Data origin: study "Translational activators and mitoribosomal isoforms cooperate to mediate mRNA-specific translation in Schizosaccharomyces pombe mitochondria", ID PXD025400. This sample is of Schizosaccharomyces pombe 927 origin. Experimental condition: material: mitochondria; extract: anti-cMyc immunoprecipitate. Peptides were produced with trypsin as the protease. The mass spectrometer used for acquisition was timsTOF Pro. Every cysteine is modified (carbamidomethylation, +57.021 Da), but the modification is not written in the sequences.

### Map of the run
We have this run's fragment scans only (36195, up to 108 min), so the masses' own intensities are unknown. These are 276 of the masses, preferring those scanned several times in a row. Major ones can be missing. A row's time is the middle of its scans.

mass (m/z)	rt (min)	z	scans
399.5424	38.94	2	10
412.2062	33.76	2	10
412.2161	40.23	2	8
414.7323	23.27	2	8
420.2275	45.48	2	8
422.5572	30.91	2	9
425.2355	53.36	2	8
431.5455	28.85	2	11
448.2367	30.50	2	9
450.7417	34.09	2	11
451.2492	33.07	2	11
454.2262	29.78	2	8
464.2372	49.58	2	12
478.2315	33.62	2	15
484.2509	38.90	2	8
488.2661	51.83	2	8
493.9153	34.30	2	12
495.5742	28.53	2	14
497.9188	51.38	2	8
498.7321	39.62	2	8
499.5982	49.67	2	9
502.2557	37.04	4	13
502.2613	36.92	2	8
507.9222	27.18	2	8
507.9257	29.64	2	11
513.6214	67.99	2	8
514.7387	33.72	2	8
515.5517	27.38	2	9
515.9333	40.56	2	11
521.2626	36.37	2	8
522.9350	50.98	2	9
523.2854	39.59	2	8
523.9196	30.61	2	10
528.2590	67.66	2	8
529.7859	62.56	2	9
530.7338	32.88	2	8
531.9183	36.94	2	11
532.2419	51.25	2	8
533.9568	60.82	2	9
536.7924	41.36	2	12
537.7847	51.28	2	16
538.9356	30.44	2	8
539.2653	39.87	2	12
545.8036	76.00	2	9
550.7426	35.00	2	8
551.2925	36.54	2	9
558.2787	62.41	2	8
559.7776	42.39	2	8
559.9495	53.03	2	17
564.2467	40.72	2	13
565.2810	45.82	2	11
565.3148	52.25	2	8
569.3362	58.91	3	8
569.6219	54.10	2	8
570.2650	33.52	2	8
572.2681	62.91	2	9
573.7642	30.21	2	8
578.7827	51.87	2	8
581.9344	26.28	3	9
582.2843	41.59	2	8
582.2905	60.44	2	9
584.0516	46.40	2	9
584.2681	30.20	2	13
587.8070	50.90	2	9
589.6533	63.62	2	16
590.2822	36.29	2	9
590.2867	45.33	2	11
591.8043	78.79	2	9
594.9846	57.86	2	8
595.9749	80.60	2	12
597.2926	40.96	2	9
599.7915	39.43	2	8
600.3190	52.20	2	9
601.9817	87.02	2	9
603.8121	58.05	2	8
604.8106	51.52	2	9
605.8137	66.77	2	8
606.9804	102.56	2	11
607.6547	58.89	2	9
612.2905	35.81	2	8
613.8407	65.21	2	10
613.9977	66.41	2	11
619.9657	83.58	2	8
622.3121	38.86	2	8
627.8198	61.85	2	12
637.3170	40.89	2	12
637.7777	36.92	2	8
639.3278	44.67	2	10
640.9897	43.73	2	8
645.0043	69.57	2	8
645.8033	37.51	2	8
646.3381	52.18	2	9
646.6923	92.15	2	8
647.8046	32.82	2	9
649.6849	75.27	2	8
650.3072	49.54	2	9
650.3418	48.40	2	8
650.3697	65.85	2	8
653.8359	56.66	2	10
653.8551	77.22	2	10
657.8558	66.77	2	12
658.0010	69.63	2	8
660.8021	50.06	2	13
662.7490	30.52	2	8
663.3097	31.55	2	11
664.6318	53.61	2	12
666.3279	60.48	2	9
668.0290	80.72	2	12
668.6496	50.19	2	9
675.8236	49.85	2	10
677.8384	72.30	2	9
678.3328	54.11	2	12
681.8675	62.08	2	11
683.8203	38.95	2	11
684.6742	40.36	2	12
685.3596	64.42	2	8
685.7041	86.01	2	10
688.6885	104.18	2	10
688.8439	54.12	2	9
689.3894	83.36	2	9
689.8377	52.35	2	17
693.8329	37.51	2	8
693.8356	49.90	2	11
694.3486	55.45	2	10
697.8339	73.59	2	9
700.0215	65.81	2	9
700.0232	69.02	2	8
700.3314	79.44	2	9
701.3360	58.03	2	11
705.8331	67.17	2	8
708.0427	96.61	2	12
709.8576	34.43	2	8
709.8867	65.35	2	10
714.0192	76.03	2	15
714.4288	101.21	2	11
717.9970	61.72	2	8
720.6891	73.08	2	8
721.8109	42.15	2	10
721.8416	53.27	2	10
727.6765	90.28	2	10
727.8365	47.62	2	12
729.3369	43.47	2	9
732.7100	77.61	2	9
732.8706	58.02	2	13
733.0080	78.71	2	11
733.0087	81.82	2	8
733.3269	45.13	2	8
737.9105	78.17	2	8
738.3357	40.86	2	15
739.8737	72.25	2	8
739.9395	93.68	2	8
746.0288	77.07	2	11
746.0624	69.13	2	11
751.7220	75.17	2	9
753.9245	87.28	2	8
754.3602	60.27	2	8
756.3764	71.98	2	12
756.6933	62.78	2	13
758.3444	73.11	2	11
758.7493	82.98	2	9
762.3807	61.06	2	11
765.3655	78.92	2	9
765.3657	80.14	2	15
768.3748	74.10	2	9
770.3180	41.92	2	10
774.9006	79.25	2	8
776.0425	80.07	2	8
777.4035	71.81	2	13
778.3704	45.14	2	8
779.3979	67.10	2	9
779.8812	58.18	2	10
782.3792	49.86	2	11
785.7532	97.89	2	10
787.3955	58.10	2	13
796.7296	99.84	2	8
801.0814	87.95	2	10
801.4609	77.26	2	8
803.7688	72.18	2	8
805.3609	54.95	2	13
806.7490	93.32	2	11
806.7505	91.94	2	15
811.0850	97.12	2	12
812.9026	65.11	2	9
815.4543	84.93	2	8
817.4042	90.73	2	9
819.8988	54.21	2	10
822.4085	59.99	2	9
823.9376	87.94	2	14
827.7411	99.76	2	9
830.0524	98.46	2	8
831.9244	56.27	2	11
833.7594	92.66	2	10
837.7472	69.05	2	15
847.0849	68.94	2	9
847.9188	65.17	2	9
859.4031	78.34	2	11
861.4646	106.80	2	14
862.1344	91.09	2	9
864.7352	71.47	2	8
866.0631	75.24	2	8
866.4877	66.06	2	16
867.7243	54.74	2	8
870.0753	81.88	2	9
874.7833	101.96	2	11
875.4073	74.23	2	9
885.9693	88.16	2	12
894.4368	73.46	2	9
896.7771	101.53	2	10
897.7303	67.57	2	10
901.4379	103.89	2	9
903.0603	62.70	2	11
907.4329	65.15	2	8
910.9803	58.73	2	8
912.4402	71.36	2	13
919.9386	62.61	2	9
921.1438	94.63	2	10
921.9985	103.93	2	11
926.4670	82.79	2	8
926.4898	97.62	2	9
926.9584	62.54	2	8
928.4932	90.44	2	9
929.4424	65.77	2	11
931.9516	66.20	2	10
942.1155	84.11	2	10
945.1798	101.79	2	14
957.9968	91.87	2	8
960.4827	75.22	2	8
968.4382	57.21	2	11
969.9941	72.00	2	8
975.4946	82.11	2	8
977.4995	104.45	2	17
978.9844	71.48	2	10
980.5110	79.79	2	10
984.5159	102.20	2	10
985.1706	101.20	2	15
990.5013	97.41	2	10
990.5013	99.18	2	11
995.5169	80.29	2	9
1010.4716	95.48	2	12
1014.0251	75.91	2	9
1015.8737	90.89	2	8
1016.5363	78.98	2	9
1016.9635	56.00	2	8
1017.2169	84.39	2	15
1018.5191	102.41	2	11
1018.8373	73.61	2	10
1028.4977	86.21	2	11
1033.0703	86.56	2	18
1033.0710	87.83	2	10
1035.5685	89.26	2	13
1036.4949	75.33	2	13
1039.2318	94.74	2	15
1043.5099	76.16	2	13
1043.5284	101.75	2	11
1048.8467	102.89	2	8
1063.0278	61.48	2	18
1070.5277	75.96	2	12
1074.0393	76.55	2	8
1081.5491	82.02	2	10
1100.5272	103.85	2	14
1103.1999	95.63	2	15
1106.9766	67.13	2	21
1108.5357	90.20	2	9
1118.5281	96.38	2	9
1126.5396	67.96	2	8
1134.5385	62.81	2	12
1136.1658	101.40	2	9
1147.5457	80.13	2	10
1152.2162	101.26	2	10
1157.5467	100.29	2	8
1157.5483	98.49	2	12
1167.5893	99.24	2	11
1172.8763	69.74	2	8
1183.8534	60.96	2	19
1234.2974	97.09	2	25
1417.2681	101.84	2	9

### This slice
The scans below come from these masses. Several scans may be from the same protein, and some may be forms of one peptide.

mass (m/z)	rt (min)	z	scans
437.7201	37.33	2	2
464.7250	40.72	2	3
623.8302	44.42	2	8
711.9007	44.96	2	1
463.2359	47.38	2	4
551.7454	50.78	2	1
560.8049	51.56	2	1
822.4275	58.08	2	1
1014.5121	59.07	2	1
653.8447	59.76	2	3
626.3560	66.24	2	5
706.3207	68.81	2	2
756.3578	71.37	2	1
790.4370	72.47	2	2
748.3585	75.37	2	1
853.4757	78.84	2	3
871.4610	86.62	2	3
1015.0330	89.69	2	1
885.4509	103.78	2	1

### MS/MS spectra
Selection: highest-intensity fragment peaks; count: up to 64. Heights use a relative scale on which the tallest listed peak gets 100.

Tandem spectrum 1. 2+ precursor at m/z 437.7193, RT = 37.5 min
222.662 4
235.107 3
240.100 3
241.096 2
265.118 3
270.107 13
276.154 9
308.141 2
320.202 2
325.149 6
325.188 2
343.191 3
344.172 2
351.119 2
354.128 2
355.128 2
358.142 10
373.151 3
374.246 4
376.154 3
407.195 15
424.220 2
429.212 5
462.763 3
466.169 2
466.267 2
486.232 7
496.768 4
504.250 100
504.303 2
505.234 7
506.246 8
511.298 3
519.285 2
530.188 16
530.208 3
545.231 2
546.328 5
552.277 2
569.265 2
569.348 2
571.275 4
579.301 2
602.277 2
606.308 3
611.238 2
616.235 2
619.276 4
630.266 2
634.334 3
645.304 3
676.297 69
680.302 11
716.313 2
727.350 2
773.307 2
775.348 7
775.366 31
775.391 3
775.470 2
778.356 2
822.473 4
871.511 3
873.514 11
Annotation:
- y2, 276.154
- y3, 407.195
- y4, 504.250
- y5, 619.276
- y6, 676.297
- y7, 775.366
- y4-H2O, 486.232
- precursor-NH3²⁺, 429.212
- int(GDP), 270.107
- int(PME), 358.142
Leading candidate: VVGDPMEK
Estimated confidence: 0.99
Protein: Endoplasmic reticulum transmembrane helix translocase (cta4, O14072)

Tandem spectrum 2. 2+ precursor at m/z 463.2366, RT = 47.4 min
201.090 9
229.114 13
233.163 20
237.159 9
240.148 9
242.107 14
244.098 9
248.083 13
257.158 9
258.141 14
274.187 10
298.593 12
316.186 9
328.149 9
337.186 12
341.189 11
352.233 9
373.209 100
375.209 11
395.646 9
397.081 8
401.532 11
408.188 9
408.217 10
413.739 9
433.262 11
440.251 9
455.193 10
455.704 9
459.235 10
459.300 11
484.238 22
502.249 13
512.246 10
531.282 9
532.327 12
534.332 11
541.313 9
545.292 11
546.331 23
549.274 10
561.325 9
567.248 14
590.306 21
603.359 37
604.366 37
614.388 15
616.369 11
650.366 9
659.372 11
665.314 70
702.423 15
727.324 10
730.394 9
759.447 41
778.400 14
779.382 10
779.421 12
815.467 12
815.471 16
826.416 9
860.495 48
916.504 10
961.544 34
Annotation:
- y3, 373.209
- y4, 502.249
- y5, 665.314
- y6, 778.400
- y2-H2O, 258.141
- y4-H2O, 484.238
- a2, 233.163
Leading candidate: FIYEPEK
Estimated confidence: 0.95
Protein: Endoplasmic reticulum transmembrane helix translocase (cta4, O14072)

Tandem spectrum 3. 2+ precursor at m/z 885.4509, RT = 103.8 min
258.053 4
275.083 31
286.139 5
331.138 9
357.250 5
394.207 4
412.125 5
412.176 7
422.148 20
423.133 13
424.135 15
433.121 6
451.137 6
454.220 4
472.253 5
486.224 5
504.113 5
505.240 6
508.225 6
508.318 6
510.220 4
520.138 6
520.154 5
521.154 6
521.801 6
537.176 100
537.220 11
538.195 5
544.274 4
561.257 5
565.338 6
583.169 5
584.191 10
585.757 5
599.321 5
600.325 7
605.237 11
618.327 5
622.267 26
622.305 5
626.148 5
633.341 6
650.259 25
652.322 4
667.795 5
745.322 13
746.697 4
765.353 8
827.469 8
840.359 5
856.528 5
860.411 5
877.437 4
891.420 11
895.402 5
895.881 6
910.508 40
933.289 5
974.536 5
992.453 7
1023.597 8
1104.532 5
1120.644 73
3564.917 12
Annotation:
- y4, 508.318
- y5, 565.338
- y8, 910.508
- y9, 1023.597
- y10, 1120.644
- b2, 275.083
- b3, 422.148
- b4, 537.176
- b5, 650.259
- b7, 860.411
- b2-NH3, 258.053
- b4-NH3, 520.154
- a5, 622.267
- int(CFD), 423.133
Leading candidate: NCFDIPIPTFGTLFK
Estimated confidence: 0.99
Protein: Endoplasmic reticulum transmembrane helix translocase (cta4, O14072)

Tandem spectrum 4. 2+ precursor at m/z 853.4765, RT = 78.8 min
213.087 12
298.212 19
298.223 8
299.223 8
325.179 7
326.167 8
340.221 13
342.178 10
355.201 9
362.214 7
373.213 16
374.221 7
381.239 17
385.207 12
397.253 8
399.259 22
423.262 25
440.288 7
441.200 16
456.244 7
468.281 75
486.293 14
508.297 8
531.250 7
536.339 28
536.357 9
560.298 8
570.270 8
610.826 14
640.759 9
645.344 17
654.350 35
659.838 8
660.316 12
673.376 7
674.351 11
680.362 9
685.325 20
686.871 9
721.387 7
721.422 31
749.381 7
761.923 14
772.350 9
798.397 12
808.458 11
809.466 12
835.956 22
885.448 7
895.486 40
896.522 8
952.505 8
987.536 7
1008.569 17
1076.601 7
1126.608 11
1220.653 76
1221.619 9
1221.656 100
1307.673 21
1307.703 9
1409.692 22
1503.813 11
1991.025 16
Annotation:
- y3, 423.262
- y4, 536.339
- y6, 721.422
- y7, 808.458
- y8, 895.486
- y9, 1008.569
- y11, 1220.653
- y11²⁺, 610.826
- y12, 1307.673
- y12²⁺, 654.350
- b3, 298.212
- b4, 399.259
- b5, 486.293
- y12-H2O²⁺, 645.344
- y14-H2O, 1503.813
- b5-H2O, 468.281
- b7-H2O, 680.362
- int(PD), 213.087
- y11 13C, 1221.656
Leading candidate: ALITSPDISSGQLYIK
Estimated confidence: 0.99
Protein: Endoplasmic reticulum transmembrane helix translocase (cta4, O14072)

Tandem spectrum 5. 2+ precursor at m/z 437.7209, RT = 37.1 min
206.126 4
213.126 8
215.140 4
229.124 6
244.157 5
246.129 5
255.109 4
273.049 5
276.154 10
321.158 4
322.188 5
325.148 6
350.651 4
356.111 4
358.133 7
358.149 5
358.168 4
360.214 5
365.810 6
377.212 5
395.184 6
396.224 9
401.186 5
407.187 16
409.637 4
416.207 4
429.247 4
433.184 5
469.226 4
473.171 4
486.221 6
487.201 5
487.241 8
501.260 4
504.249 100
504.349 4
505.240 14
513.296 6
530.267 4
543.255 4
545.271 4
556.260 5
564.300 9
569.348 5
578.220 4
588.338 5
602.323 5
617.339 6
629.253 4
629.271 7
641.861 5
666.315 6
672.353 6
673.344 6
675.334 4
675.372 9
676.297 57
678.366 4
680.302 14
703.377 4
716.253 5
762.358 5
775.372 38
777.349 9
Same precursor as scan 1 and at about the same time. Shared peaks include scan 1's y2, y4, y6 and y7.
Annotation:
- y2, 276.154
- y4, 504.249
- y6, 676.297
- y7, 775.372
- int(DPME), 473.171
Leading candidate: VVGDPMEK
Estimated confidence: 0.90
Protein: Endoplasmic reticulum transmembrane helix translocase (cta4, O14072)

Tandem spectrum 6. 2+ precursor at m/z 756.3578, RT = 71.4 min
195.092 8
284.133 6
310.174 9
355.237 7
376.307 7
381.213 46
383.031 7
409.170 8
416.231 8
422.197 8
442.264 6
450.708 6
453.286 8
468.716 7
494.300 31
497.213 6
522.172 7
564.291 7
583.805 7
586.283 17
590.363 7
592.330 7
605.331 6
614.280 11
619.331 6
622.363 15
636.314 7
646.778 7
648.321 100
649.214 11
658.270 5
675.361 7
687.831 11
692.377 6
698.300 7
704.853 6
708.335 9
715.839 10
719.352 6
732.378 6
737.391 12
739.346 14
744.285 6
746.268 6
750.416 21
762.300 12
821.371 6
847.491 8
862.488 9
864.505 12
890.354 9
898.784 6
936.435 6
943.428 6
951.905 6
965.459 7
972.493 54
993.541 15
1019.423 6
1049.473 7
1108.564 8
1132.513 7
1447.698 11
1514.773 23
Annotation:
- y3, 381.213
- y4, 494.300
- y5, 622.363
- y6, 750.416
- b5, 649.214
- b6, 762.300
- b7, 890.354
- y5-NH3, 605.331
- b6-CH4SO, 698.300
- b6-H2O, 744.285
Leading candidate: M(ox)QEDELQQIFSK
Estimated confidence: 0.90
Protein: Uncharacterized RNA-binding protein C25G10.01 (SPAC25G10.01, Q10422)

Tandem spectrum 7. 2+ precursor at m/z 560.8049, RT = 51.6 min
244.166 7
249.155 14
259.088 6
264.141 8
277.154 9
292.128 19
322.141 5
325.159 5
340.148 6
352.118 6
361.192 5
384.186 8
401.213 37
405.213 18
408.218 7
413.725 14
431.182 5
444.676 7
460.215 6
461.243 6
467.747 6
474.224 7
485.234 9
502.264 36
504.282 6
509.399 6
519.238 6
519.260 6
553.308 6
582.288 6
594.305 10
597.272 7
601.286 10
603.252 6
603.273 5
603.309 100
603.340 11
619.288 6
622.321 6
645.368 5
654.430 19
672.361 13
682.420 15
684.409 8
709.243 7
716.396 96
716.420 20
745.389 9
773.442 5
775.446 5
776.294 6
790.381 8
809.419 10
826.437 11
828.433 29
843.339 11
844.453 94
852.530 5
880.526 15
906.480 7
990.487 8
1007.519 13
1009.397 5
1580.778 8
Annotation:
- y3, 401.213
- y4, 502.264
- y5, 603.309
- y6, 716.396
- y7, 844.453
- y8, 1007.519
- b2, 277.154
- b3, 405.213
- y3-NH3, 384.186
- y4-NH3, 485.234
- y7-H2O, 826.437
- y7-H2O²⁺, 413.725
- y8-NH3, 990.487
- a2, 249.155
- int(YQ), 292.128
Leading candidate: LYQITTPER
Estimated confidence: 0.99
Protein: Sec14 cytosolic factor (sec14, Q10137)

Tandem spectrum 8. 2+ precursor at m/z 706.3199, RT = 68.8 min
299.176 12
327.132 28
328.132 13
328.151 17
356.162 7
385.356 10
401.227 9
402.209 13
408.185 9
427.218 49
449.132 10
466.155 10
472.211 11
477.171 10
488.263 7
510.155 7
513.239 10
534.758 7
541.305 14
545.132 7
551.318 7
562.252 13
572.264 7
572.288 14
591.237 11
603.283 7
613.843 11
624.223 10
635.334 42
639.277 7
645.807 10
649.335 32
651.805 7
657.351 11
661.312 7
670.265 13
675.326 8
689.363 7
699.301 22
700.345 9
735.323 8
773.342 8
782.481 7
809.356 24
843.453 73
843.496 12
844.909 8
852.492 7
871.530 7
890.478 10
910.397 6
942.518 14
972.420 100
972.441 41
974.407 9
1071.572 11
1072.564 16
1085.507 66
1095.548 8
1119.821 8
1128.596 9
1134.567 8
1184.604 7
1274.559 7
Annotation:
- y5, 649.335
- y6, 809.356
- y7, 972.420
- y8, 1085.507
- b2, 327.132
- b4, 603.283
- y3-H2O, 401.227
- y3-NH3, 402.209
- int(TEP), 328.151
Leading candidate: YYIYCTEPFR
Estimated confidence: 0.90
Protein: Endoplasmic reticulum transmembrane helix translocase (cta4, O14072)

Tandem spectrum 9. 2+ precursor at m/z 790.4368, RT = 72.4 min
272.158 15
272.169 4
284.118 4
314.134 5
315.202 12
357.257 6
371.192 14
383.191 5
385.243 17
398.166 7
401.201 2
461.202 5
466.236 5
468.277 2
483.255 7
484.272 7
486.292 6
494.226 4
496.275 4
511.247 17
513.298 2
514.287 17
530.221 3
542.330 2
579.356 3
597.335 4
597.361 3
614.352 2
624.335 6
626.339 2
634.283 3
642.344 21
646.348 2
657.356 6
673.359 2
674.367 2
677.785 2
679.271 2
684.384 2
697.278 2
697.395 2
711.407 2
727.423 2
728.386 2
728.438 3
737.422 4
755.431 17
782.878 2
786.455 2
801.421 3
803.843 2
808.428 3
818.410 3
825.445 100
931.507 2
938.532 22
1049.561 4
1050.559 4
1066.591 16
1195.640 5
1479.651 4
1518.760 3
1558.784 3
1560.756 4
Annotation:
- y3, 315.202
- y5, 542.330
- y6, 657.356
- y7, 728.386
- y8, 825.445
- y9, 938.532
- y10, 1066.591
- y11, 1195.640
- y13²⁺, 711.407
- b3, 272.158
- b4, 385.243
- b5, 514.287
- b6, 642.344
- b7, 755.431
- y8-NH3, 808.428
- y10-NH3, 1049.561
- y12-NH3²⁺, 646.348
- b5-H2O, 496.275
- b6-H2O, 624.335
- b7-H2O, 737.422
- a5, 486.292
- a6, 614.352
- int(LEQ), 371.192
- int(PADN), 398.166
- int(PADNL), 511.247
- y10-NH3 13C, 1050.559
Leading candidate: SALLEQIPADNLPAK
Estimated confidence: 0.99
Protein: Sec14 cytosolic factor (sec14, Q10137)

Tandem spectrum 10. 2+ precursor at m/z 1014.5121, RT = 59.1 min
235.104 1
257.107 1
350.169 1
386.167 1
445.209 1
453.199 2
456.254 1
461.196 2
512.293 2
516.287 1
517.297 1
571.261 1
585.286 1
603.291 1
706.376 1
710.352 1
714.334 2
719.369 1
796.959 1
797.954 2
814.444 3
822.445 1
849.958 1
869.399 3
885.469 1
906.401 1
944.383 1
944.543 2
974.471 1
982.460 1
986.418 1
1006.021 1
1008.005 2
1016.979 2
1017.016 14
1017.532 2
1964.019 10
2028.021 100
Annotation:
- y5, 516.287
- y8, 814.444
- b6, 603.291
- b8, 869.399
- b5-H2O, 456.254
- b6-H2O, 585.286
- b7-H2O, 714.334
- precursor, 2028.021
Leading candidate: TGTLTEEHM(ox)VVQGIAGVNR
Estimated confidence: 0.60
Protein: Endoplasmic reticulum transmembrane helix translocase (cta4, O14072), if the peptide is right

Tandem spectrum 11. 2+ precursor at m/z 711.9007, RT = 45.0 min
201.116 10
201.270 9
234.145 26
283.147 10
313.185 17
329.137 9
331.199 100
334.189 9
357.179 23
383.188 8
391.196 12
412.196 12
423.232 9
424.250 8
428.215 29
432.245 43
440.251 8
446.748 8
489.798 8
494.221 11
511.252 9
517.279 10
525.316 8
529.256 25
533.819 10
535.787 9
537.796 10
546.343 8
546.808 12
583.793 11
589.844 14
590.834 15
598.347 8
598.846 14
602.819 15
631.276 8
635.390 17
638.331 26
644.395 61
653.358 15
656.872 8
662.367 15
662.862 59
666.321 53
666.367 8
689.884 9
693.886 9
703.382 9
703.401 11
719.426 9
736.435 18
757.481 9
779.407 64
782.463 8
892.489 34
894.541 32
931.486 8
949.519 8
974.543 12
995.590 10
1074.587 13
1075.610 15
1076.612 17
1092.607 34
Annotation:
- y2, 234.145
- y3, 331.199
- y4, 432.245
- y6, 644.395
- y7, 757.481
- y8, 894.541
- y9, 995.590
- y10²⁺, 533.819
- y12²⁺, 662.367
- b3, 357.179
- b4, 428.215
- b5, 529.256
- b6, 666.321
- b7, 779.407
- b8, 892.489
- b8²⁺, 446.748
- b10, 1092.607
- b10²⁺, 546.808
- y3-H2O, 313.185
- y12-H2O²⁺, 653.358
- b5-H2O, 511.252
- b10-H2O, 1074.587
- b10-H2O²⁺, 537.796
- a6, 638.331
- precursor-NH3²⁺, 703.382
- int(ATHI), 423.232
Leading candidate: VEQATHILVTPSK
Estimated confidence: 0.99
Protein: Endoplasmic reticulum transmembrane helix translocase (cta4, O14072)

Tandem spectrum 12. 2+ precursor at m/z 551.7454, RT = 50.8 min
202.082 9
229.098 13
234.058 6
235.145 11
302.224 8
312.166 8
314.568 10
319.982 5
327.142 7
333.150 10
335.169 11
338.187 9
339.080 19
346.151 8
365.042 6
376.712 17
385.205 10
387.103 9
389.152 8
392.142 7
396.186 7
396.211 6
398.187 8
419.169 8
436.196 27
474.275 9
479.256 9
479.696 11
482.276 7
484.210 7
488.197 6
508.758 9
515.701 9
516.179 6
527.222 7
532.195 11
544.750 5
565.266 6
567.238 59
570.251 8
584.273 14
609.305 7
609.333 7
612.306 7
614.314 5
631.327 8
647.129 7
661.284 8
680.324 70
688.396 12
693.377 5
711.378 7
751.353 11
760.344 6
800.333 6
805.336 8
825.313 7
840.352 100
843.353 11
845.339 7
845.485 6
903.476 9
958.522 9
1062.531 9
Annotation:
- y3, 436.196
- y4, 567.238
- y5, 680.324
- y6, 840.352
- y3-NH3, 419.169
- a2, 235.145
Leading candidate: VYCLMTCR
Estimated confidence: 0.99
Protein: Endoplasmic reticulum transmembrane helix translocase (cta4, O14072)

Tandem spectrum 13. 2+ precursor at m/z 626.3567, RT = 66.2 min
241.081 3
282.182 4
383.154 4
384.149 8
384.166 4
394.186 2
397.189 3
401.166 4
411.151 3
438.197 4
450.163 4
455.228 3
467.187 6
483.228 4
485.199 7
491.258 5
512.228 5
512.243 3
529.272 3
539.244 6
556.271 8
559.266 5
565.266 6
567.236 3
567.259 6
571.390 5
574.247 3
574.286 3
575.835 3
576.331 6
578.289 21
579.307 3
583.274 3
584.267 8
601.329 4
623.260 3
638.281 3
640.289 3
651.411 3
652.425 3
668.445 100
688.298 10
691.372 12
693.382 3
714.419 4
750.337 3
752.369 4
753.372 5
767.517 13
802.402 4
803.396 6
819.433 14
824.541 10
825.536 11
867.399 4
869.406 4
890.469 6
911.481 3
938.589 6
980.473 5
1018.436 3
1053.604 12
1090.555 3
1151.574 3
Annotation:
- y5, 571.390
- y6, 668.445
- y7, 767.517
- y8, 824.541
- y9, 938.589
- y10, 1053.604
- y11²⁺, 575.835
- b5, 485.199
- b6, 584.267
- b8, 752.369
- y6-NH3, 651.411
- b4-NH3, 411.151
- b5-H2O, 467.187
- b6-NH3, 567.236
- a6, 556.271
- int(PAI), 282.182
- int(PDNG), 384.149
Leading candidate: TPDNGVPAIVLR
Estimated confidence: 0.99
Protein: Endoplasmic reticulum transmembrane helix translocase (cta4, O14072)

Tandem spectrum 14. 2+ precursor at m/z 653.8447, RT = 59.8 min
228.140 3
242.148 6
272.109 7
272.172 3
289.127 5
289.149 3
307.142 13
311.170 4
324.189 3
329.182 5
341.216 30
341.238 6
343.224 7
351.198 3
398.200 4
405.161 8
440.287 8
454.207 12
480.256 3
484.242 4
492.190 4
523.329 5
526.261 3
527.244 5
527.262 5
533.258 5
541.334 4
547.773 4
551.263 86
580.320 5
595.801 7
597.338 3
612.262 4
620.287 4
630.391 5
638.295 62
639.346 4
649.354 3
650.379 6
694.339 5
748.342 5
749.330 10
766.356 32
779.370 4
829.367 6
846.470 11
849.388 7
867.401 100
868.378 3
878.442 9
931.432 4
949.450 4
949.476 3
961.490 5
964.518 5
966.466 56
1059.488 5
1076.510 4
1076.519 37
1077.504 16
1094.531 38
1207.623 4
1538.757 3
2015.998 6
Annotation:
- y2, 307.142
- y3, 454.207
- y4, 551.263
- y5, 638.295
- y6, 766.356
- y7, 867.401
- y8, 966.466
- y9, 1094.531
- y9²⁺, 547.773
- y10, 1207.623
- b3, 341.216
- b4, 440.287
- b5, 541.334
- y5-H2O, 620.287
- y6-H2O, 748.342
- y6-NH3, 749.330
- y7-H2O, 849.388
- y8-NH3, 949.450
- y9-H2O, 1076.519
- y9-NH3, 1077.504
- y10-NH3²⁺, 595.801
- b3-NH3, 324.189
- b5-H2O, 523.329
- int(LQ), 242.148
- int(QVT-H2O), 311.170
- int(QVT), 329.182
- int(PFC), 405.161
- int(SPFC), 492.190
Leading candidate: VLQVTQSPFCK
Estimated confidence: 0.99
Protein: Endoplasmic reticulum transmembrane helix translocase (cta4, O14072)

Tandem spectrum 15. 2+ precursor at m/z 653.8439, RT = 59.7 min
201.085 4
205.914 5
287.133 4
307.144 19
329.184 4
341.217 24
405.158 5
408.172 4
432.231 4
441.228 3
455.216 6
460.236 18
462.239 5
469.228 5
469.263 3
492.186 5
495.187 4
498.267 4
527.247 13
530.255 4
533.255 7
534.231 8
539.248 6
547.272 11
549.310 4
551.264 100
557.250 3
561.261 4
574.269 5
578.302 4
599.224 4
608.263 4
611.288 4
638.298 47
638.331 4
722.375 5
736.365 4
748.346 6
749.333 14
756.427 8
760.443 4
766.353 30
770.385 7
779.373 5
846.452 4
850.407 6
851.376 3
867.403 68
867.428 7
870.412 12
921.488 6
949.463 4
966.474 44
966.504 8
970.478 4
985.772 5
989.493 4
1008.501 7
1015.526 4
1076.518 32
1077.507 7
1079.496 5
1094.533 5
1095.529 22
The same precursor as scan 14 and at about the same time. Shared peaks include that scan's b3, y2, y4, y5, y6, y7, y8 and y9.
Annotation:
- y2, 307.144
- y4, 551.264
- y5, 638.298
- y6, 766.353
- y7, 867.403
- y8, 966.474
- y9, 1094.533
- b3, 341.217
- b7, 756.427
- y4-H2O, 533.255
- y4-NH3, 534.231
- y6-H2O, 748.346
- y6-NH3, 749.333
- y9-H2O, 1076.518
- y9-NH3, 1077.507
- y9-NH3²⁺, 539.248
- int(QVT), 329.184
- int(PFC), 405.158
Leading candidate: VLQVTQSPFCK
Estimated confidence: 0.99
Protein: Endoplasmic reticulum transmembrane helix translocase (cta4, O14072)

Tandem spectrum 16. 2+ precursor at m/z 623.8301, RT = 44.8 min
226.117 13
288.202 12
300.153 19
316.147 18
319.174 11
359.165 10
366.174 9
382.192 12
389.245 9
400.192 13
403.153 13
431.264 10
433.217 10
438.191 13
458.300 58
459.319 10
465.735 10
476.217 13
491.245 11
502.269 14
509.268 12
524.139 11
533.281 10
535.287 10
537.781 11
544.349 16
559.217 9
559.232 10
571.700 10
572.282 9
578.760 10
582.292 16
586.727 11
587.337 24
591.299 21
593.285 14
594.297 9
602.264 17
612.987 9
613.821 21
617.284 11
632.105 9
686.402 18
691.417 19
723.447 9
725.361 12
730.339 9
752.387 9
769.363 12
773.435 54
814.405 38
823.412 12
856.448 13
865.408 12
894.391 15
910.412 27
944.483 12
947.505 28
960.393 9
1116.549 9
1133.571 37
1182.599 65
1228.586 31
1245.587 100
Annotation:
- y4, 458.300
- y5, 587.337
- y6, 686.402
- y7, 773.435
- y9, 947.505
- y11, 1133.571
- b3, 300.153
- y9-NH3²⁺, 465.735
- y11-NH3, 1116.549
- int(SVE), 316.147
Leading candidate: IGESSSVEPITK
Estimated confidence: 0.99
Protein: Endoplasmic reticulum transmembrane helix translocase (cta4, O14072)

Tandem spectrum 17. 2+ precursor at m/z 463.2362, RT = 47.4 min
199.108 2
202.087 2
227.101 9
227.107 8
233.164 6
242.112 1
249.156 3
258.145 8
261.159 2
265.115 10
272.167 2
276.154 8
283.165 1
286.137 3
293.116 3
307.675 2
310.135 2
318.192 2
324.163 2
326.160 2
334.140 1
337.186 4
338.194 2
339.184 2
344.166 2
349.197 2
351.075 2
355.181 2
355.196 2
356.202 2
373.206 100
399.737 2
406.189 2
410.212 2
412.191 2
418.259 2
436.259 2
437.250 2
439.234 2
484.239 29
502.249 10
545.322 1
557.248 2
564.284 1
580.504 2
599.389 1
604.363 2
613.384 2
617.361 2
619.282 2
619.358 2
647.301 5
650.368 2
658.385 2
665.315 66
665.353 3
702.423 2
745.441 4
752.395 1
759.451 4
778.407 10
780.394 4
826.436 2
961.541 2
The same precursor as scan 2 and at about the same time. The peaks in common include that scan's y3, y4 and y5.
Annotation:
- y2, 276.154
- y3, 373.206
- y4, 502.249
- y5, 665.315
- b2, 261.159
- y2-H2O, 258.145
- y3-H2O, 355.196
- y4-H2O, 484.239
- y5-H2O, 647.301
- a2, 233.164
- int(EP-CO), 199.108
- int(EP), 227.101
Leading candidate: FIYEPEK
Estimated confidence: 0.99
Protein: Endoplasmic reticulum transmembrane helix translocase (cta4, O14072)

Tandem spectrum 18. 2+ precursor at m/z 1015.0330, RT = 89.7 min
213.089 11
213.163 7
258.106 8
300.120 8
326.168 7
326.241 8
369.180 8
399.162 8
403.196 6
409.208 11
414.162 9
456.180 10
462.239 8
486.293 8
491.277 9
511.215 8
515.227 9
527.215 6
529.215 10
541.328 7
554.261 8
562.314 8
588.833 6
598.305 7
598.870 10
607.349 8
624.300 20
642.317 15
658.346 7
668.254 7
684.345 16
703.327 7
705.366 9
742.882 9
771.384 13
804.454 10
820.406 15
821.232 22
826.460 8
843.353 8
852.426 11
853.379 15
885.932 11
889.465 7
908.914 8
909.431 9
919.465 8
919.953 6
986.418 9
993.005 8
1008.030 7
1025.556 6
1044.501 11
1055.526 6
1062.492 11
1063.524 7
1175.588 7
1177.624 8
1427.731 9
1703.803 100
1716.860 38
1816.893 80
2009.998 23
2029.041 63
Annotation:
- y5, 684.345
- y6, 771.384
- y8, 1062.492
- y9, 1175.588
- y14, 1703.803
- y15, 1816.893
- b2, 213.163
- b3, 326.241
- y8-H2O, 1044.501
- b6-H2O, 607.349
- precursor, 2029.041
- int(PDS), 300.120
Leading candidate: LVLPDSQTIQYSFSFQR
Estimated confidence: 0.90
Protein: Endoplasmic reticulum transmembrane helix translocase (cta4, O14072)

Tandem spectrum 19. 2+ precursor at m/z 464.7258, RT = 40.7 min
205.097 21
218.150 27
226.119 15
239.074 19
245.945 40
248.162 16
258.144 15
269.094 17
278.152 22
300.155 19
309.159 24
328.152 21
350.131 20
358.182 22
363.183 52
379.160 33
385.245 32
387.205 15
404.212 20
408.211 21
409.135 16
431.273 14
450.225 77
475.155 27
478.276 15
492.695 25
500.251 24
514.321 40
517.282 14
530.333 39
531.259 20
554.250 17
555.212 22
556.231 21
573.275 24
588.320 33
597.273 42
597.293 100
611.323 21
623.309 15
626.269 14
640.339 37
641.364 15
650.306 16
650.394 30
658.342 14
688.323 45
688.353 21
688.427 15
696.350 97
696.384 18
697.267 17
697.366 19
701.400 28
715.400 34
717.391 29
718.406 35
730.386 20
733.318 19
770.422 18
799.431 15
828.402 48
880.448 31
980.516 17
Annotation:
- y3, 363.183
- y4, 450.225
- y5, 597.293
- y6, 696.350
- y2-H2O, 258.144
- a2, 205.097
Leading candidate: TMVFSSEK
Estimated confidence: 0.98
Protein: Endoplasmic reticulum transmembrane helix translocase (cta4, O14072)

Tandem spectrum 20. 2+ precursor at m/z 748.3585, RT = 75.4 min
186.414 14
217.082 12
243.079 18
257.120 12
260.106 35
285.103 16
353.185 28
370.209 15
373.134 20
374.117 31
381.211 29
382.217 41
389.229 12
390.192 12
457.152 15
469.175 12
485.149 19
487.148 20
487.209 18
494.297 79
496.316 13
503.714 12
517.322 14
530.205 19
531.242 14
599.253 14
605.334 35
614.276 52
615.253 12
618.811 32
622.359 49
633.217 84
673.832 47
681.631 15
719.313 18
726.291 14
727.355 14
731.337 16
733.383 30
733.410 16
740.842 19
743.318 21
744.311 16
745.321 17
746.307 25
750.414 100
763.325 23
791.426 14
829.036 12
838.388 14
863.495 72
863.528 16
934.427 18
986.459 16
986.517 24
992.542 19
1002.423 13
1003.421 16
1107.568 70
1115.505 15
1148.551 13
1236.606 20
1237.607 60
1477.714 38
Relative to scan 6, this peptide measures about 16.00 Da lighter. Shared peaks include that scan's y3, y4, y5 and y6. Moved by the same mass: scan 6's b5 to 633.217, b6 to 746.307.
Annotation:
- y3, 381.211
- y4, 494.297
- y5, 622.359
- y6, 750.414
- y7, 863.495
- y8, 992.542
- y9, 1107.568
- y10, 1236.606
- y10²⁺, 618.811
- b2, 260.106
- b5, 633.217
- b6, 746.307
- b8, 1002.423
- b9, 1115.505
- y5-NH3, 605.334
- y6-NH3, 733.383
- y11-H2O²⁺, 673.832
- b2-NH3, 243.079
- b4-NH3, 487.148
- int(LQQ), 370.209
- int(QED), 373.134
- int(EDE), 374.117
Leading candidate: MQEDELQQIFSK
Estimated confidence: 0.99
Protein: Uncharacterized RNA-binding protein C25G10.01 (SPAC25G10.01, Q10422)

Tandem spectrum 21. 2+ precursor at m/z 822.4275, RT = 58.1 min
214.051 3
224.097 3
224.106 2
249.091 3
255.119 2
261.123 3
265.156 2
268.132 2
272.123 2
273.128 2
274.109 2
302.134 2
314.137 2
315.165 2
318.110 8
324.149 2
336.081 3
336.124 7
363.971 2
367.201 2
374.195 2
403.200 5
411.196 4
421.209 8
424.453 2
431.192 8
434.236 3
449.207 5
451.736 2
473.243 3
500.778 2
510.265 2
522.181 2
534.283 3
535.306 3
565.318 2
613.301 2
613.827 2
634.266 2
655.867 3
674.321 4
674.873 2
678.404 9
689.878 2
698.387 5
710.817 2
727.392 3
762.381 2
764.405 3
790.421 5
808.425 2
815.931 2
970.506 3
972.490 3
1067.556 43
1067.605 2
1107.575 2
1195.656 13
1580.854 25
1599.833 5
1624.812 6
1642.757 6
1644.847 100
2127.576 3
Annotation:
- y4, 565.318
- y5, 678.404
- y7, 970.506
- y8, 1067.556
- y8²⁺, 534.283
- y9, 1195.656
- y11²⁺, 698.387
- b2, 249.091
- b3, 336.124
- b4, 449.207
- y6-NH3, 790.421
- y11-NH3²⁺, 689.878
- b3-CH4SO, 272.123
- b3-H2O, 318.110
- b4-H2O, 431.192
Leading candidate: TM(ox)SIKPYEIQVYR
Estimated confidence: 0.99
Protein: Endoplasmic reticulum transmembrane helix translocase (cta4, O14072)

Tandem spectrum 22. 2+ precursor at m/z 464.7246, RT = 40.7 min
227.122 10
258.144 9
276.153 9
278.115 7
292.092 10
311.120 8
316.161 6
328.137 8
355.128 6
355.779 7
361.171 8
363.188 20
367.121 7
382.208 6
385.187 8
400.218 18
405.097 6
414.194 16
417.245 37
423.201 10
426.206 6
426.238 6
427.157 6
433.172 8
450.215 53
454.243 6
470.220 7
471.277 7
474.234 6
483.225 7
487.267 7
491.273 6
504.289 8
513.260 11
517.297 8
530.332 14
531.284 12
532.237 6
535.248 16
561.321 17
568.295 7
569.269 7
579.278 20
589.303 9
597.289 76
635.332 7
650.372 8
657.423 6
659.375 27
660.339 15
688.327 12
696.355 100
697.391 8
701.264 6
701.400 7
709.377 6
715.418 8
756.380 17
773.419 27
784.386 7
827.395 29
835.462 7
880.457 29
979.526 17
The same precursor as scan 19 and at about the same time. The peaks in common include scan 19's y3, y4, y5 and y6.
Annotation:
- y2, 276.153
- y3, 363.188
- y4, 450.215
- y5, 597.289
- y6, 696.355
- y7, 827.395
- y7²⁺, 414.194
- y2-H2O, 258.144
- y5-H2O, 579.278
Leading candidate: TMVFSSEK
Estimated confidence: 0.99
Protein: Endoplasmic reticulum transmembrane helix translocase (cta4, O14072)

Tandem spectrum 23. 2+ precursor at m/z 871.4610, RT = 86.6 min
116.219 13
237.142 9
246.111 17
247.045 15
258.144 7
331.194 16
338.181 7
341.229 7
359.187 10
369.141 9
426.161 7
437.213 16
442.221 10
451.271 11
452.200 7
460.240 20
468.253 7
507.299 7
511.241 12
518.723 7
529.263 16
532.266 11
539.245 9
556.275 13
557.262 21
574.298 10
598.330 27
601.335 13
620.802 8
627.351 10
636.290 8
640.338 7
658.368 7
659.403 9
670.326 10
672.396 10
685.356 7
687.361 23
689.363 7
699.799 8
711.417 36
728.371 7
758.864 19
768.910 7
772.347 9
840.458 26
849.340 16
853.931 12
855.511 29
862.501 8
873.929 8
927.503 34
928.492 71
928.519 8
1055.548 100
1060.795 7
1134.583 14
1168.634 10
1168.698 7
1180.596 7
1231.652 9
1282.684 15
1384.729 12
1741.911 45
Annotation:
- y2, 338.181
- y3, 451.271
- y4, 598.330
- y5, 711.417
- y6, 840.458
- y7, 927.503
- y8, 1055.548
- y9, 1168.634
- y10, 1282.684
- b3, 246.111
- b4, 359.187
- b5, 460.240
- b7, 687.361
- y13-NH3²⁺, 768.910
- b5-H2O, 442.221
- b6-H2O, 556.275
- b6-NH3, 557.262
- precursor, 1741.911
Leading candidate: STGLTNIQSEIFLYR
Estimated confidence: 0.99
Protein: Endoplasmic reticulum transmembrane helix translocase (cta4, O14072)

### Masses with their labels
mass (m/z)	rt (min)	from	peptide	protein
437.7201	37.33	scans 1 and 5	VVGDPMEK	cta4
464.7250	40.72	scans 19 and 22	TMVFSSEK	cta4
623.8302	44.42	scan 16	IGESSSVEPITK	cta4
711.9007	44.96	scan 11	VEQATHILVTPSK	cta4
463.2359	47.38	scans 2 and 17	FIYEPEK	cta4
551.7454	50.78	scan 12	VYCLMTCR	cta4
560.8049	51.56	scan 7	LYQITTPER	sec14
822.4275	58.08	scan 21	TM(ox)SIKPYEIQVYR	cta4
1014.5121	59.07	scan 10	TGTLTEEHM(ox)VVQGIAGVNR (uncertain)	cta4, if the peptide is right
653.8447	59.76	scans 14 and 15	VLQVTQSPFCK	cta4
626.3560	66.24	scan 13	TPDNGVPAIVLR	cta4
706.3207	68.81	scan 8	YYIYCTEPFR	cta4
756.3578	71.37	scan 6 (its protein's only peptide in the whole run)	M(ox)QEDELQQIFSK	SPAC25G10.01 (rests on one peptide)
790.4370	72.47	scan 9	SALLEQIPADNLPAK	sec14
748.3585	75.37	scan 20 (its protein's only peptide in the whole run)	MQEDELQQIFSK	SPAC25G10.01 (rests on one peptide)
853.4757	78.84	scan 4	ALITSPDISSGQLYIK	cta4
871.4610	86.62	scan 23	STGLTNIQSEIFLYR	cta4
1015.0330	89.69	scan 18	LVLPDSQTIQYSFSFQR	cta4
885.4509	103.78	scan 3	NCFDIPIPTFGTLFK	cta4

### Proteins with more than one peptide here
- Scans 1, 2, 3, 4, 5, 8, 11, 12, 13, 14, 15, 16, 17, 18, 19, 21, 22 and 23: 14 peptides of Endoplasmic reticulum transmembrane helix translocase (cta4, O14072). These scans cover residues 5-20, 78-85, 90-131, 134-140, 162-176, 180-194, 248-260, 345-355, 358-369, 382-389, 463-472 and 543-550 of its 1211 residues. Scan 10 may belong here too.
- Scans 7 and 9: 2 peptides of Sec14 cytosolic factor (sec14, Q10137). These scans cover residues 129-137 and 244-258 of its 286 residues.